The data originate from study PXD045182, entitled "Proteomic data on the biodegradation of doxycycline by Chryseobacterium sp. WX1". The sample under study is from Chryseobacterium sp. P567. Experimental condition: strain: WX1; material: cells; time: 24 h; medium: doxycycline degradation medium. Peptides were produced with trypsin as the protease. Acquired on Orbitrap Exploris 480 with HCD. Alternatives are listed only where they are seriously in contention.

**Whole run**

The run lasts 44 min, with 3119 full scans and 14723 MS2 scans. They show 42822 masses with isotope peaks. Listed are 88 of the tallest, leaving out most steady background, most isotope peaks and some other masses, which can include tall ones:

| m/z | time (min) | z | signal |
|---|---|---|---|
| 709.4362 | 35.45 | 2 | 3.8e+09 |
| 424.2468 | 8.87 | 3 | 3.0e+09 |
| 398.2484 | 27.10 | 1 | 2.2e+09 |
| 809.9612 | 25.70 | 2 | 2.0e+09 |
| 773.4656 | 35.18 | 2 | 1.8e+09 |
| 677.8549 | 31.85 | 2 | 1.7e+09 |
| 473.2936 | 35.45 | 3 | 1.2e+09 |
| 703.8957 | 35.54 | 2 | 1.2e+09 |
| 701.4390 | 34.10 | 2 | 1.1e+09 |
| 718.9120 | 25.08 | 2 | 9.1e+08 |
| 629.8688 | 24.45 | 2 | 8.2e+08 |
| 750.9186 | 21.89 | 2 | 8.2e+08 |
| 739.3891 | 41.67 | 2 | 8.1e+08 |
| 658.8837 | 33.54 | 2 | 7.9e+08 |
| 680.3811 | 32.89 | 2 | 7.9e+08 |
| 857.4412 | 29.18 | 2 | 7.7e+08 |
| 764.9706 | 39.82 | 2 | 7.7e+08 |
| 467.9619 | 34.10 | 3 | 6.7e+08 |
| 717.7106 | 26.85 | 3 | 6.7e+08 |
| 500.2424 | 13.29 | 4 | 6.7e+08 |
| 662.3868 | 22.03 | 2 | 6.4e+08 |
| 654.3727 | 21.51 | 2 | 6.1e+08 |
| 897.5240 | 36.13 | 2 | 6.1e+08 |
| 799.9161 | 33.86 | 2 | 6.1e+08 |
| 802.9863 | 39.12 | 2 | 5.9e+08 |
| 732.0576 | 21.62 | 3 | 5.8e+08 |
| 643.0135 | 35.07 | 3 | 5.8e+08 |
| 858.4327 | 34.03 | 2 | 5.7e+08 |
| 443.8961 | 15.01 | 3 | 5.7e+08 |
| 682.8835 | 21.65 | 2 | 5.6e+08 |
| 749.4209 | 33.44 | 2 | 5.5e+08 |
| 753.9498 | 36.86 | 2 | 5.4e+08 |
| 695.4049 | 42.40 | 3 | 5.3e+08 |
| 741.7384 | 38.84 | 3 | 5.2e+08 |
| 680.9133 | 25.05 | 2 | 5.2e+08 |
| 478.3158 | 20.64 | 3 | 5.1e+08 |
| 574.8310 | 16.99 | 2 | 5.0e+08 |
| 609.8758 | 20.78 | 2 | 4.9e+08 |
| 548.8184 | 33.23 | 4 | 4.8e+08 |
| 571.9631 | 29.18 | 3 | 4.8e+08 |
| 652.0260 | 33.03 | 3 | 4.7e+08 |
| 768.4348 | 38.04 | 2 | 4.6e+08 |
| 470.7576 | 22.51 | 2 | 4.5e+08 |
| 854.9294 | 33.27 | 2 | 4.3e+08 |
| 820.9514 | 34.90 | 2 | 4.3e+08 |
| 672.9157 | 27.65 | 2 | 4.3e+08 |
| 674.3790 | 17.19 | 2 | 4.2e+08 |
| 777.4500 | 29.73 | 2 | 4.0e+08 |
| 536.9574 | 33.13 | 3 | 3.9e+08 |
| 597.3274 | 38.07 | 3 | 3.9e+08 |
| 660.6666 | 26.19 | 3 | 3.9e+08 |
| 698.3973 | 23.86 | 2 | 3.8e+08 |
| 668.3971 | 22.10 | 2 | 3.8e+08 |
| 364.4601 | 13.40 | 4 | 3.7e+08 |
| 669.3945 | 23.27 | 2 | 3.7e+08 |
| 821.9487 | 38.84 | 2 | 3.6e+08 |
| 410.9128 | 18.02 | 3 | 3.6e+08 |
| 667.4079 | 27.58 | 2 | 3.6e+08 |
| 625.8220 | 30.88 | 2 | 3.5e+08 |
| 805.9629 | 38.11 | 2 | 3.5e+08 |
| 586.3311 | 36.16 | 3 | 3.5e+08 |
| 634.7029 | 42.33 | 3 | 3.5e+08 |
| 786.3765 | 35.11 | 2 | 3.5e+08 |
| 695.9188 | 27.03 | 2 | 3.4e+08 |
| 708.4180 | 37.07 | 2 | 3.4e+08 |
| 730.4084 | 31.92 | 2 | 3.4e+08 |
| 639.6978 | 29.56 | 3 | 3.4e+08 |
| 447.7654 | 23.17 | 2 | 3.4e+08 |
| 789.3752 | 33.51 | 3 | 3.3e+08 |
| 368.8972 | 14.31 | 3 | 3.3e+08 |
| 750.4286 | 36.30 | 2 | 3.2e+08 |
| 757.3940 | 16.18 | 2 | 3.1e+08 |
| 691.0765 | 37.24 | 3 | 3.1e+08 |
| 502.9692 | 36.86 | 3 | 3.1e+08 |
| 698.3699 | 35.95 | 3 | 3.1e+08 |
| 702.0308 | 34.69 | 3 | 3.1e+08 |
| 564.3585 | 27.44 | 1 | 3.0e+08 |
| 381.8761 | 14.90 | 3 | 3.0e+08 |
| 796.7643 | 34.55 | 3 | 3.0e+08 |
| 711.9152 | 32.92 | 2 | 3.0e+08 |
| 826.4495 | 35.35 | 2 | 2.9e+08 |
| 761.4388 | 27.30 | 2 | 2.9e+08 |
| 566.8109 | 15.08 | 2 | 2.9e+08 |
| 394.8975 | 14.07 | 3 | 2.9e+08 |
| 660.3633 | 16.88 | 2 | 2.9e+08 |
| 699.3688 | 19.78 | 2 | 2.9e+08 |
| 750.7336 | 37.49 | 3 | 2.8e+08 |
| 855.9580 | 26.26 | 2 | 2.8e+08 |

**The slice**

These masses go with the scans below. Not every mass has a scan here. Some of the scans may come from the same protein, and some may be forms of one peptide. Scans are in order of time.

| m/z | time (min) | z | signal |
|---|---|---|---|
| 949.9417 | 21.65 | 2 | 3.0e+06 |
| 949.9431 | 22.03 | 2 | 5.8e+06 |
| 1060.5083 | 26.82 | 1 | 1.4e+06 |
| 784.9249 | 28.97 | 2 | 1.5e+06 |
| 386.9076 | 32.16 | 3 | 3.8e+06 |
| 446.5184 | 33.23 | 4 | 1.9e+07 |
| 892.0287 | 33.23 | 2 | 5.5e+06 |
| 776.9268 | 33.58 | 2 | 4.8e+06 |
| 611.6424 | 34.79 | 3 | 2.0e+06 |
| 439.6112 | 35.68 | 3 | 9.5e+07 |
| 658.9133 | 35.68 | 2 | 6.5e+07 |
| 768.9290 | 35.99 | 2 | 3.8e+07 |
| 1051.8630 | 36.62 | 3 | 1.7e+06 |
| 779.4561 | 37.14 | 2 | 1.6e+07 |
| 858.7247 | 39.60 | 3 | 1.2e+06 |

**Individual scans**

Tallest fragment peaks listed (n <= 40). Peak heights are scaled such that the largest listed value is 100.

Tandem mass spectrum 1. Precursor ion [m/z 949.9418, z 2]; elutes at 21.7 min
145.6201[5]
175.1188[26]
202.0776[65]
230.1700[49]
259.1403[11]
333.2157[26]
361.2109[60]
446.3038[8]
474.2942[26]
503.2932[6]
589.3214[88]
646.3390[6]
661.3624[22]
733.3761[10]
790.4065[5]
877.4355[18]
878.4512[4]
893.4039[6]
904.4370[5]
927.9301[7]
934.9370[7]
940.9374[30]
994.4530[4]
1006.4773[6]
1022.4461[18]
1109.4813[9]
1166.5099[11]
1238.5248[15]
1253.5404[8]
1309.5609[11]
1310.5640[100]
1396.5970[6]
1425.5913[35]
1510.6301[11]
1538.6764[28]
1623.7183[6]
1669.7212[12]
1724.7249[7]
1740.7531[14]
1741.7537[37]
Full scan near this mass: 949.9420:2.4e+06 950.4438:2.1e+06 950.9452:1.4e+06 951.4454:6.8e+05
Best candidate: [+229.1629]-MIN[+0.9840]GSC[+57.0215]ESEASGGITR - 0.99
Explained peaks: y1 = 175.1188, tag ion = 230.1700, y2-NH3 = 259.1403, a1 = 333.2157, b1 = 361.2109, a2 = 446.3038, b2 = 474.2942, y5 = 503.2932, b3 = 589.3214, b4 = 646.3390, y7 = 661.3624, b5 = 733.3761, y8 = 790.4065, y9 = 877.4355, b6 = 893.4039, precursor-H2O^2+ = 940.9374, a7 = 994.4530, y10 = 1006.4773, b7 = 1022.4461, b8 = 1109.4813, y11 = 1166.5099, b9 = 1238.5248, y12 = 1253.5404, b10 = 1309.5609, y13 = 1310.5640, b11 = 1396.5970, y14 = 1425.5913, b13 = 1510.6301, y15 = 1538.6764, b14 = 1623.7183

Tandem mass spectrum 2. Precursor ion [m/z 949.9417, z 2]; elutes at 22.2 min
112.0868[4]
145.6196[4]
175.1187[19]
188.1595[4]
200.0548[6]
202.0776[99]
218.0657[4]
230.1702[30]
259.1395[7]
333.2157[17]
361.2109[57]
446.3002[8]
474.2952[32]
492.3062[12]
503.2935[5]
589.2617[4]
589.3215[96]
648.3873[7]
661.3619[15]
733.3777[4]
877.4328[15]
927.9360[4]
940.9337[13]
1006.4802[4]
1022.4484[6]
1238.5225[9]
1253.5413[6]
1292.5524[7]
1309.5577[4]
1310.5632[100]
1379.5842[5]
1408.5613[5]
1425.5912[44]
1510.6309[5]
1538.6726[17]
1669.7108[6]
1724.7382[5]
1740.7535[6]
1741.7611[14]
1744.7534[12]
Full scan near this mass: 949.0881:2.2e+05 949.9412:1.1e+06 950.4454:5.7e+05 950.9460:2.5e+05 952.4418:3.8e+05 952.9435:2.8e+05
Same precursor as scan 1. The peaks in common include scan 1's y5, y7, y9, y10, y12, y13, y14 and y15.
Best candidate: [+229.1629]-MIN[+0.9840]GSC[+57.0215]ESEASGGITR - 0.99
Explained peaks: R-NH3 immonium = 112.0868, y1 = 175.1187, tag ion = 230.1702, y2-NH3 = 259.1395, a1 = 333.2157, b1 = 361.2109, a2 = 446.3002, b2 = 474.2952, y5 = 503.2935, b3 = 589.3215, y7 = 661.3619, b5 = 733.3777, y9 = 877.4328, precursor-H2O^2+ = 940.9337, y10 = 1006.4802, b7 = 1022.4484, b9 = 1238.5225, y12 = 1253.5413, b10 = 1309.5577, y13 = 1310.5632, y14-NH3 = 1408.5613, y14 = 1425.5912, b13 = 1510.6309, y15 = 1538.6726

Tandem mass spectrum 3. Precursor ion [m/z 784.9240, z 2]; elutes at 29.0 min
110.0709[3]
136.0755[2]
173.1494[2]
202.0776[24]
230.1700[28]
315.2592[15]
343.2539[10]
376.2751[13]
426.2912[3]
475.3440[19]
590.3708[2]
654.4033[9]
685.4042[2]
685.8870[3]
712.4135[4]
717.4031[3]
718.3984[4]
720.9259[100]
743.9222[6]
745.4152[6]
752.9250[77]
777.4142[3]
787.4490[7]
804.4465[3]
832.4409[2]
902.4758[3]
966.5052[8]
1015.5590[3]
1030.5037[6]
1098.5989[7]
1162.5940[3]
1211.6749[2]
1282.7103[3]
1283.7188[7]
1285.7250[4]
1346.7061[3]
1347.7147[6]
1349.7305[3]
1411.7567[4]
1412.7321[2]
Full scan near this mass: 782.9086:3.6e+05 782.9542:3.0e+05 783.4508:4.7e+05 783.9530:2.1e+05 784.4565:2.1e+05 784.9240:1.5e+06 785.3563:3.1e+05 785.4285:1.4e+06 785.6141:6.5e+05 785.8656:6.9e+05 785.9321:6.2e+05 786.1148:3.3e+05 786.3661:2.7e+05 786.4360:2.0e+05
Best candidate: [+229.1629]-IM[+15.9949]LDNM[+15.9949]DVK[+229.1629] - 0.99
Explained peaks: tag ion = 230.1700, a1 = 315.2592, b1 = 343.2539, y1 = 376.2751, b2-CH4SO = 426.2912, y2 = 475.3440, y3 = 590.3708, b4-CH4SO = 654.4033, b4 = 718.3984, precursor-CH4SO^2+ = 752.9250, y5-CH4SO = 787.4490, a5 = 804.4465, b5 = 832.4409, y6-CH4SO = 902.4758, y7-CH4SO = 1015.5590, b7-CH4SO = 1030.5037, y8-CH4SO = 1162.5940

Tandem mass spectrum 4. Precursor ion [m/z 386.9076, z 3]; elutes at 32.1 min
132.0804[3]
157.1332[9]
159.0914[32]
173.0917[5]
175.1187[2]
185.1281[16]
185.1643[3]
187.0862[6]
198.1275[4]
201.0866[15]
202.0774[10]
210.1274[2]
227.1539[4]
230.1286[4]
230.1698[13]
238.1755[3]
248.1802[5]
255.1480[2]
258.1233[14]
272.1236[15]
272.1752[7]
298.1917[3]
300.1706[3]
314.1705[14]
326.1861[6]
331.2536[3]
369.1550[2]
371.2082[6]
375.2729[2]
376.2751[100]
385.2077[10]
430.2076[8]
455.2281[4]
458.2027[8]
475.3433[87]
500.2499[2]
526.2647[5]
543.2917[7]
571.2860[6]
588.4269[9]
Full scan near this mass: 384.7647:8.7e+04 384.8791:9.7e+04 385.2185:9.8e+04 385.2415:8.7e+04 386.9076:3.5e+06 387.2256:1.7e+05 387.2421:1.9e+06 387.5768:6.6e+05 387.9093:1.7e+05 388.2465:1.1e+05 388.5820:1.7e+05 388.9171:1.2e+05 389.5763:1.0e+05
Best candidate: IAEAWIVK[+229.1629] - 0.99
Explained peaks: a2 = 157.1332, W immonium = 159.0914, int AE-CO = 173.0917, b2 = 185.1281, int AE = 201.0866, int AW-CO = 230.1286, tag ion = 230.1698, y2^2+ = 238.1755, int AW = 258.1233, int AEA = 272.1236, int WI-CO = 272.1752, int WI = 300.1706, b3 = 314.1705, int AWI = 371.2082, y1 = 376.2751, b4 = 385.2077, int AEAW = 458.2027, y2 = 475.3433, int EAWI = 500.2499, a5 = 543.2917, b5 = 571.2860, y3 = 588.4269

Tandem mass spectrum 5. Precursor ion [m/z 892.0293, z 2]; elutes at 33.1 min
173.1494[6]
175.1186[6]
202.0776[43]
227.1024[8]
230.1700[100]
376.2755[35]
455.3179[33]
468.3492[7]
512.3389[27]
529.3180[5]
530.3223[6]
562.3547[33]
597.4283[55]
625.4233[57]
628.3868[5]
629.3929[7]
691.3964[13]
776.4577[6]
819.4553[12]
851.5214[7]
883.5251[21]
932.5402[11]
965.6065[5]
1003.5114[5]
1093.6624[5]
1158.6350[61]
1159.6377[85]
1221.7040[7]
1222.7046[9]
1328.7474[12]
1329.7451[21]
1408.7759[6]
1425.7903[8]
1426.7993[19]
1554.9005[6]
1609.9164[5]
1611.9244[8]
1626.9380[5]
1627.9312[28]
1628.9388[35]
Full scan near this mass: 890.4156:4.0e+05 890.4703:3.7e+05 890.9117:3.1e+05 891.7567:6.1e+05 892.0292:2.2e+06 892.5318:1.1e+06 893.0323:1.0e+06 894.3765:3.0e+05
Best candidate: K[+229.1629]PGIPELQEWK[+229.1629] - 0.98
Explained peaks: int PE = 227.1024, tag ion = 230.1700, y1 = 376.2755, b2 = 455.3179, b3 = 512.3389, y2 = 562.3547, a4 = 597.4283, b4 = 625.4233, y3 = 691.3964, y4 = 819.4553, b6 = 851.5214, y5 = 932.5402, y7 = 1158.6350, y7 iso1 = 1159.6377, b9 = 1221.7040, b9 iso1 = 1222.7046, y9 = 1328.7474, y10-NH3 = 1408.7759, y10 = 1425.7903

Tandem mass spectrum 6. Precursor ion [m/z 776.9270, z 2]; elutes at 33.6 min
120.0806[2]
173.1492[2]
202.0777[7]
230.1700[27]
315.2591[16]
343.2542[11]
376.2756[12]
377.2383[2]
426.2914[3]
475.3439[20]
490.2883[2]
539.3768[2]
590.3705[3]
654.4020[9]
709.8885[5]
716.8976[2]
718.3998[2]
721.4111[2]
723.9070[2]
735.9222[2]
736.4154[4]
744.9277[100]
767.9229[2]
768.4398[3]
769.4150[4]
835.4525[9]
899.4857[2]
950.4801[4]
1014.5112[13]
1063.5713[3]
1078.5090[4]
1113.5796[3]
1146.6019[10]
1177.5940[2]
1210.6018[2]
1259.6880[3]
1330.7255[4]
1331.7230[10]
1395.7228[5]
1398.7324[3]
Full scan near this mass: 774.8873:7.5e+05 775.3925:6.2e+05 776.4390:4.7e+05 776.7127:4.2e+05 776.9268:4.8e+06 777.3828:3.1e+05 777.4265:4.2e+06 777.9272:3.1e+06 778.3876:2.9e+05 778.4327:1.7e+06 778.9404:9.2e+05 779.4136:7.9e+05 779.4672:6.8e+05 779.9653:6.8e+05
Compared with scan 3, this peptide measures about 15.99 Da lighter. The peaks in common include that scan's b1, b4, y1, y2 and y3.
Best candidate: [+229.1629]-IM[+15.9949]LDNMDVK[+229.1629] - 0.99
Explained peaks: tag ion = 230.1700, a1 = 315.2591, b1 = 343.2542, y1 = 376.2756, b2-CH4SO = 426.2914, y2 = 475.3439, b2 = 490.2883, b3-CH4SO = 539.3768, y3 = 590.3705, b4-CH4SO = 654.4020, b4 = 718.3998, y4 = 721.4111, precursor-CH4SO^2+ = 744.9277, precursor-H2O^2+ = 767.9229, b5-CH4SO = 768.4398, y5 = 835.4525, b6-CH4SO = 899.4857, y6 = 950.4801, b7-CH4SO = 1014.5112, y7 = 1063.5713, b7 = 1078.5090, b8-CH4SO = 1113.5796, y8-CH4SO = 1146.6019, y8 = 1210.6018

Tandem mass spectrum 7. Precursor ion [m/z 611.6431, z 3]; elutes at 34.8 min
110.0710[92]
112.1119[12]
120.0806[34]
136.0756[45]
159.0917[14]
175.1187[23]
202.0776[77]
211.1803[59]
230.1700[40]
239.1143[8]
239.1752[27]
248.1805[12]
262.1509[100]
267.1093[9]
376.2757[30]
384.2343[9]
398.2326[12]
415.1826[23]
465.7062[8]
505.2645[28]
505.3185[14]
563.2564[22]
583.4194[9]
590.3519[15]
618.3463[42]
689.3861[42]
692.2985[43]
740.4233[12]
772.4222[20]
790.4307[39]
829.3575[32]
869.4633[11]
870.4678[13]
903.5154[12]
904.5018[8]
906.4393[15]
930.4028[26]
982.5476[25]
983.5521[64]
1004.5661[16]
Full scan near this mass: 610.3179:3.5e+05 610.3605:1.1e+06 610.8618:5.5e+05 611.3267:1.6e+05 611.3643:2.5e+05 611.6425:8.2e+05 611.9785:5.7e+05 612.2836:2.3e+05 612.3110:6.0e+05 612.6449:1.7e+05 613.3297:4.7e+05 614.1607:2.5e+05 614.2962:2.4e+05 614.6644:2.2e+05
Best candidate: [+229.1629]-MSGIATLTHEWDSR - 0.99
Explained peaks: H immonium = 110.0710, W immonium = 159.0917, y1 = 175.1187, tag ion = 230.1700, int TH = 239.1143, y2 = 262.1509, int HE = 267.1093, y6^2+ = 415.1826, y7^2+ = 465.7062, b3 = 505.2645, y4 = 563.2564, a4 = 590.3519, b4 = 618.3463, b5 = 689.3861, y5 = 692.2985, b6-H2O = 772.4222, b6 = 790.4307, y6 = 829.3575, b7 = 903.5154, y7 = 930.4028, b8 = 1004.5661

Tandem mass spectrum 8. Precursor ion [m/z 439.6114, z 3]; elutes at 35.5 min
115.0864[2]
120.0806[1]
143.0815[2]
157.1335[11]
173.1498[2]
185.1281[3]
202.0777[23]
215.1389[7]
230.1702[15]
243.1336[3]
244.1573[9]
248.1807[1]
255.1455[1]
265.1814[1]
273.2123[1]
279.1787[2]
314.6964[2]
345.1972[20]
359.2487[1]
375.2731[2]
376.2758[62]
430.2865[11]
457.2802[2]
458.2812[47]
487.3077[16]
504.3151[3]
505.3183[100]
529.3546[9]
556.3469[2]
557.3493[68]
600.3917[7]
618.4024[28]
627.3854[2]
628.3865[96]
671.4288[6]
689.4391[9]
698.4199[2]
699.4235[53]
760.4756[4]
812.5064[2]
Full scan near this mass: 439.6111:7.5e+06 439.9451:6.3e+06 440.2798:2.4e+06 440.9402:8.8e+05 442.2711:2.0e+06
Best candidate: [+229.1629]-DLVAALEK[+229.1629] - 0.99
Explained peaks: int AA-CO = 115.0864, int AA = 143.0815, int AL-CO = 157.1335, int AL = 185.1281, int LE-CO = 215.1389, tag ion = 230.1702, int LE = 243.1336, y2-H2O^2+ = 244.1573, b1 = 345.1972, y1-NH3 = 359.2487, y1 = 376.2758, a2 = 430.2865, b2 = 458.2812, y2-H2O = 487.3077, y2 = 505.3183, a3 = 529.3546, b3 = 557.3493, y3-H2O = 600.3917, y3 = 618.4024, b4 = 628.3865, y4-H2O = 671.4288, y4 = 689.4391, b5 = 699.4235, y5 = 760.4756, b6 = 812.5064

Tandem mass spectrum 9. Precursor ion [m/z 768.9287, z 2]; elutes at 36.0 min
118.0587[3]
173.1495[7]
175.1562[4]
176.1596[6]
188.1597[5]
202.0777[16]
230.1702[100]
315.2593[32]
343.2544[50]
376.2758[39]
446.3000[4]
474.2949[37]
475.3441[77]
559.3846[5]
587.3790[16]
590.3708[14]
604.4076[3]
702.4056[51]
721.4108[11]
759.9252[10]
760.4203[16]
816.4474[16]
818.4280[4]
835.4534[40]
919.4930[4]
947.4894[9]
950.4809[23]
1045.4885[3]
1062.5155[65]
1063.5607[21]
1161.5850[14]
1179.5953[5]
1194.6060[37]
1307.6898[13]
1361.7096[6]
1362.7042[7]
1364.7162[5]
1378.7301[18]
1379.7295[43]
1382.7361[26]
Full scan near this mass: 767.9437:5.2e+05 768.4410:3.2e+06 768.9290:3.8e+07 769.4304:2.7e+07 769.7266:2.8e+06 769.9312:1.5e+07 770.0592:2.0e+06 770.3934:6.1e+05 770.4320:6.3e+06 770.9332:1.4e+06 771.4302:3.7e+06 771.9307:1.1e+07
Against scan 6, the neutral mass is about 16.00 Da lighter. Recurring here: scan 6's b1, y1, y2, y3, y4, y5, y6 and y7. Moved by the same mass: scan 6's b2 to 474.2949, b4 to 702.4056, b7 to 1062.5155, y8 to 1194.6060.
Best candidate: [+229.1629]-IMLDNMDVK[+229.1629] - 0.99
Explained peaks: tag ion = 230.1702, a1 = 315.2593, b1 = 343.2544, y1 = 376.2758, a2 = 446.3000, b2 = 474.2949, y2 = 475.3441, a3 = 559.3846, b3 = 587.3790, y3 = 590.3708, b4 = 702.4056, y4 = 721.4108, precursor-H2O^2+ = 759.9252, precursor-NH3^2+ = 760.4203, b5 = 816.4474, y5-NH3 = 818.4280, y5 = 835.4534, a6 = 919.4930, b6 = 947.4894, y6 = 950.4809, b7-NH3 = 1045.4885, b7 = 1062.5155, y7 = 1063.5607, b8 = 1161.5850, y8 = 1194.6060

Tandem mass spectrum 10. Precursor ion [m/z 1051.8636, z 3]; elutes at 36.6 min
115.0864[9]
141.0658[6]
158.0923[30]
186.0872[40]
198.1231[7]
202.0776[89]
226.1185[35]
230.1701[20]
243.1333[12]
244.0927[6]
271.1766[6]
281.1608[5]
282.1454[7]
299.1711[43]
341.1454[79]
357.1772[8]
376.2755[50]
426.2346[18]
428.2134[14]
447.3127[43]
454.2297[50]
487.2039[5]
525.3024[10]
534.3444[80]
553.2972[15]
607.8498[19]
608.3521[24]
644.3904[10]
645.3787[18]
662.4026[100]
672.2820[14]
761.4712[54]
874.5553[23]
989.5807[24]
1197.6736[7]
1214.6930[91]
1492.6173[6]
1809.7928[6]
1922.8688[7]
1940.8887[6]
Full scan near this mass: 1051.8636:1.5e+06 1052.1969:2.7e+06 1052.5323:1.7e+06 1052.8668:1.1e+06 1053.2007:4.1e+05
Best candidate: NALEEDIQDGDHSTLSTIPQDLVQSAK[+229.1629] - 0.90
Explained peaks: a2 = 158.0923, b2 = 186.0872, int PQ-CO = 198.1231, int PQ = 226.1185, tag ion = 230.1701, int LE = 243.1333, int QD = 244.0927, a3 = 271.1766, b3-H2O = 281.1608, b3-NH3 = 282.1454, b3 = 299.1711, int PQD = 341.1454, int DIQ = 357.1772, y1 = 376.2755, b4 = 428.2134, y2 = 447.3127, int IPQD = 454.2297, int LEED = 487.2039, y3 = 534.3444, int PQDLV = 553.2972, y9^2+ = 607.8498, y9^2+ iso1 = 608.3521, y4-H2O = 644.3904, y4-NH3 = 645.3787, y4 = 662.4026, b6 = 672.2820, y5 = 761.4712, y6 = 874.5553, y7 = 989.5807, y9-NH3 = 1197.6736, y9 = 1214.6930, b18-NH3 = 1922.8688

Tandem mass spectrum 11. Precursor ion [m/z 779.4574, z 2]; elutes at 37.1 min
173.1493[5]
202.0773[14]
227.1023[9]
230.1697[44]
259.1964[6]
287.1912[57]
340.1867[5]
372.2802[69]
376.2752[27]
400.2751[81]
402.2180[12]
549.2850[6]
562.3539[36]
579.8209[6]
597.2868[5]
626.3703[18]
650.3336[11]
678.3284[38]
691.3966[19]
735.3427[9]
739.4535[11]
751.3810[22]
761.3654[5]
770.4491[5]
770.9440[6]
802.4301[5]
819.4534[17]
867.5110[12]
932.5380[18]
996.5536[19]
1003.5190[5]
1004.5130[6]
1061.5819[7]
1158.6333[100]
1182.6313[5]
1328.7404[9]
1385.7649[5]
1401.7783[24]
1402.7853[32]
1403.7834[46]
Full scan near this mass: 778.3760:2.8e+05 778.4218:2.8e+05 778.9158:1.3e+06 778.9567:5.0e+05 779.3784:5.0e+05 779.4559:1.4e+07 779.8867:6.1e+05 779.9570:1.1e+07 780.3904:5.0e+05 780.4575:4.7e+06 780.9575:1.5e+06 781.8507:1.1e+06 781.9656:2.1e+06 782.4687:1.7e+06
Compared with scan 5, this peptide measures about 225.14 Da lighter. Shared peaks include scan 5's y1, y2, y3, y4, y5 and y7. Shifted by that mass: that scan's b3 to 287.1912 (b1 here), b4 to 400.2751 (b2 here), b6 to 626.3703 (b4 here), b9 to 996.5536 (b7 here).
Best candidate: [+229.1629]-GIPELQEWK[+229.1629] - 0.99
Explained peaks: int PE = 227.1023, tag ion = 230.1697, a1 = 259.1964, b1 = 287.1912, int IPE = 340.1867, a2 = 372.2802, y1 = 376.2752, b2 = 400.2751, y2 = 562.3539, y7^2+ = 579.8209, int PELQE = 597.2868, b4 = 626.3703, y3 = 691.3966, b5 = 739.4535, precursor-H2O^2+ = 770.4491, precursor-NH3^2+ = 770.9440, y4-NH3 = 802.4301, y4 = 819.4534, b6 = 867.5110, y5 = 932.5380, b7 = 996.5536, y6 = 1061.5819, y7 = 1158.6333, b8 = 1182.6313

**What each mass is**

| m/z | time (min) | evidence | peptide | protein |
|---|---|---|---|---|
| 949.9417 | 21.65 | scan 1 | [+229.1629]-MIN[+0.9840]GSC[+57.0215]ESEASGGITR | nadC |
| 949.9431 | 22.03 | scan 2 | [+229.1629]-MIN[+0.9840]GSC[+57.0215]ESEASGGITR | nadC |
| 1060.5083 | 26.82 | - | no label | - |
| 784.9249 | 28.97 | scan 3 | [+229.1629]-IM[+15.9949]LDNM[+15.9949]DVK[+229.1629] | nadC |
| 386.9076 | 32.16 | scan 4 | IAEAWIVK[+229.1629] | Hemin-degrading factor (A0A411DLP5) |
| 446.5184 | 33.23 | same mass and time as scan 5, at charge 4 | K[+229.1629]PGIPELQEWK[+229.1629] | Hemin-degrading factor (A0A411DLP5) |
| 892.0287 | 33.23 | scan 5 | K[+229.1629]PGIPELQEWK[+229.1629] | Hemin-degrading factor (A0A411DLP5) |
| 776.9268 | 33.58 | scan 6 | [+229.1629]-IM[+15.9949]LDNMDVK[+229.1629] | nadC |
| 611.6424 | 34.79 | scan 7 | [+229.1629]-MSGIATLTHEWDSR | nadC |
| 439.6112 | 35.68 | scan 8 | [+229.1629]-DLVAALEK[+229.1629] | Hemin-degrading factor (A0A411DLP5) |
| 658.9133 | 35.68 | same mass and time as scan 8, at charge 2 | [+229.1629]-DLVAALEK[+229.1629] | Hemin-degrading factor (A0A411DLP5) |
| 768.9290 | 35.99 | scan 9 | [+229.1629]-IMLDNMDVK[+229.1629] | nadC |
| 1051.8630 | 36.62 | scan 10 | NALEEDIQDGDHSTLSTIPQDLVQSAK[+229.1629] | nadC |
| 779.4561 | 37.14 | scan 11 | [+229.1629]-GIPELQEWK[+229.1629] | Hemin-degrading factor (A0A411DLP5) |
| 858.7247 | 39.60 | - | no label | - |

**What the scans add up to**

- Scans 1, 2, 3, 6, 7, 9 and 10: 4 peptides of nicotinate-nucleotide diphosphorylase (carboxylating) (nadC, A0A411DR94, Chryseobacterium indologenes). These scans cover residues 18-44, 112-125, 221-229 and 237-252 of its 286 residues.
- Scans 4, 5, 8 and 11: 4 peptides of Hemin-degrading factor (EU348_08910, A0A411DLP5, Chryseobacterium indologenes). These scans cover residues 288-295 and 324-342 of its 342 residues.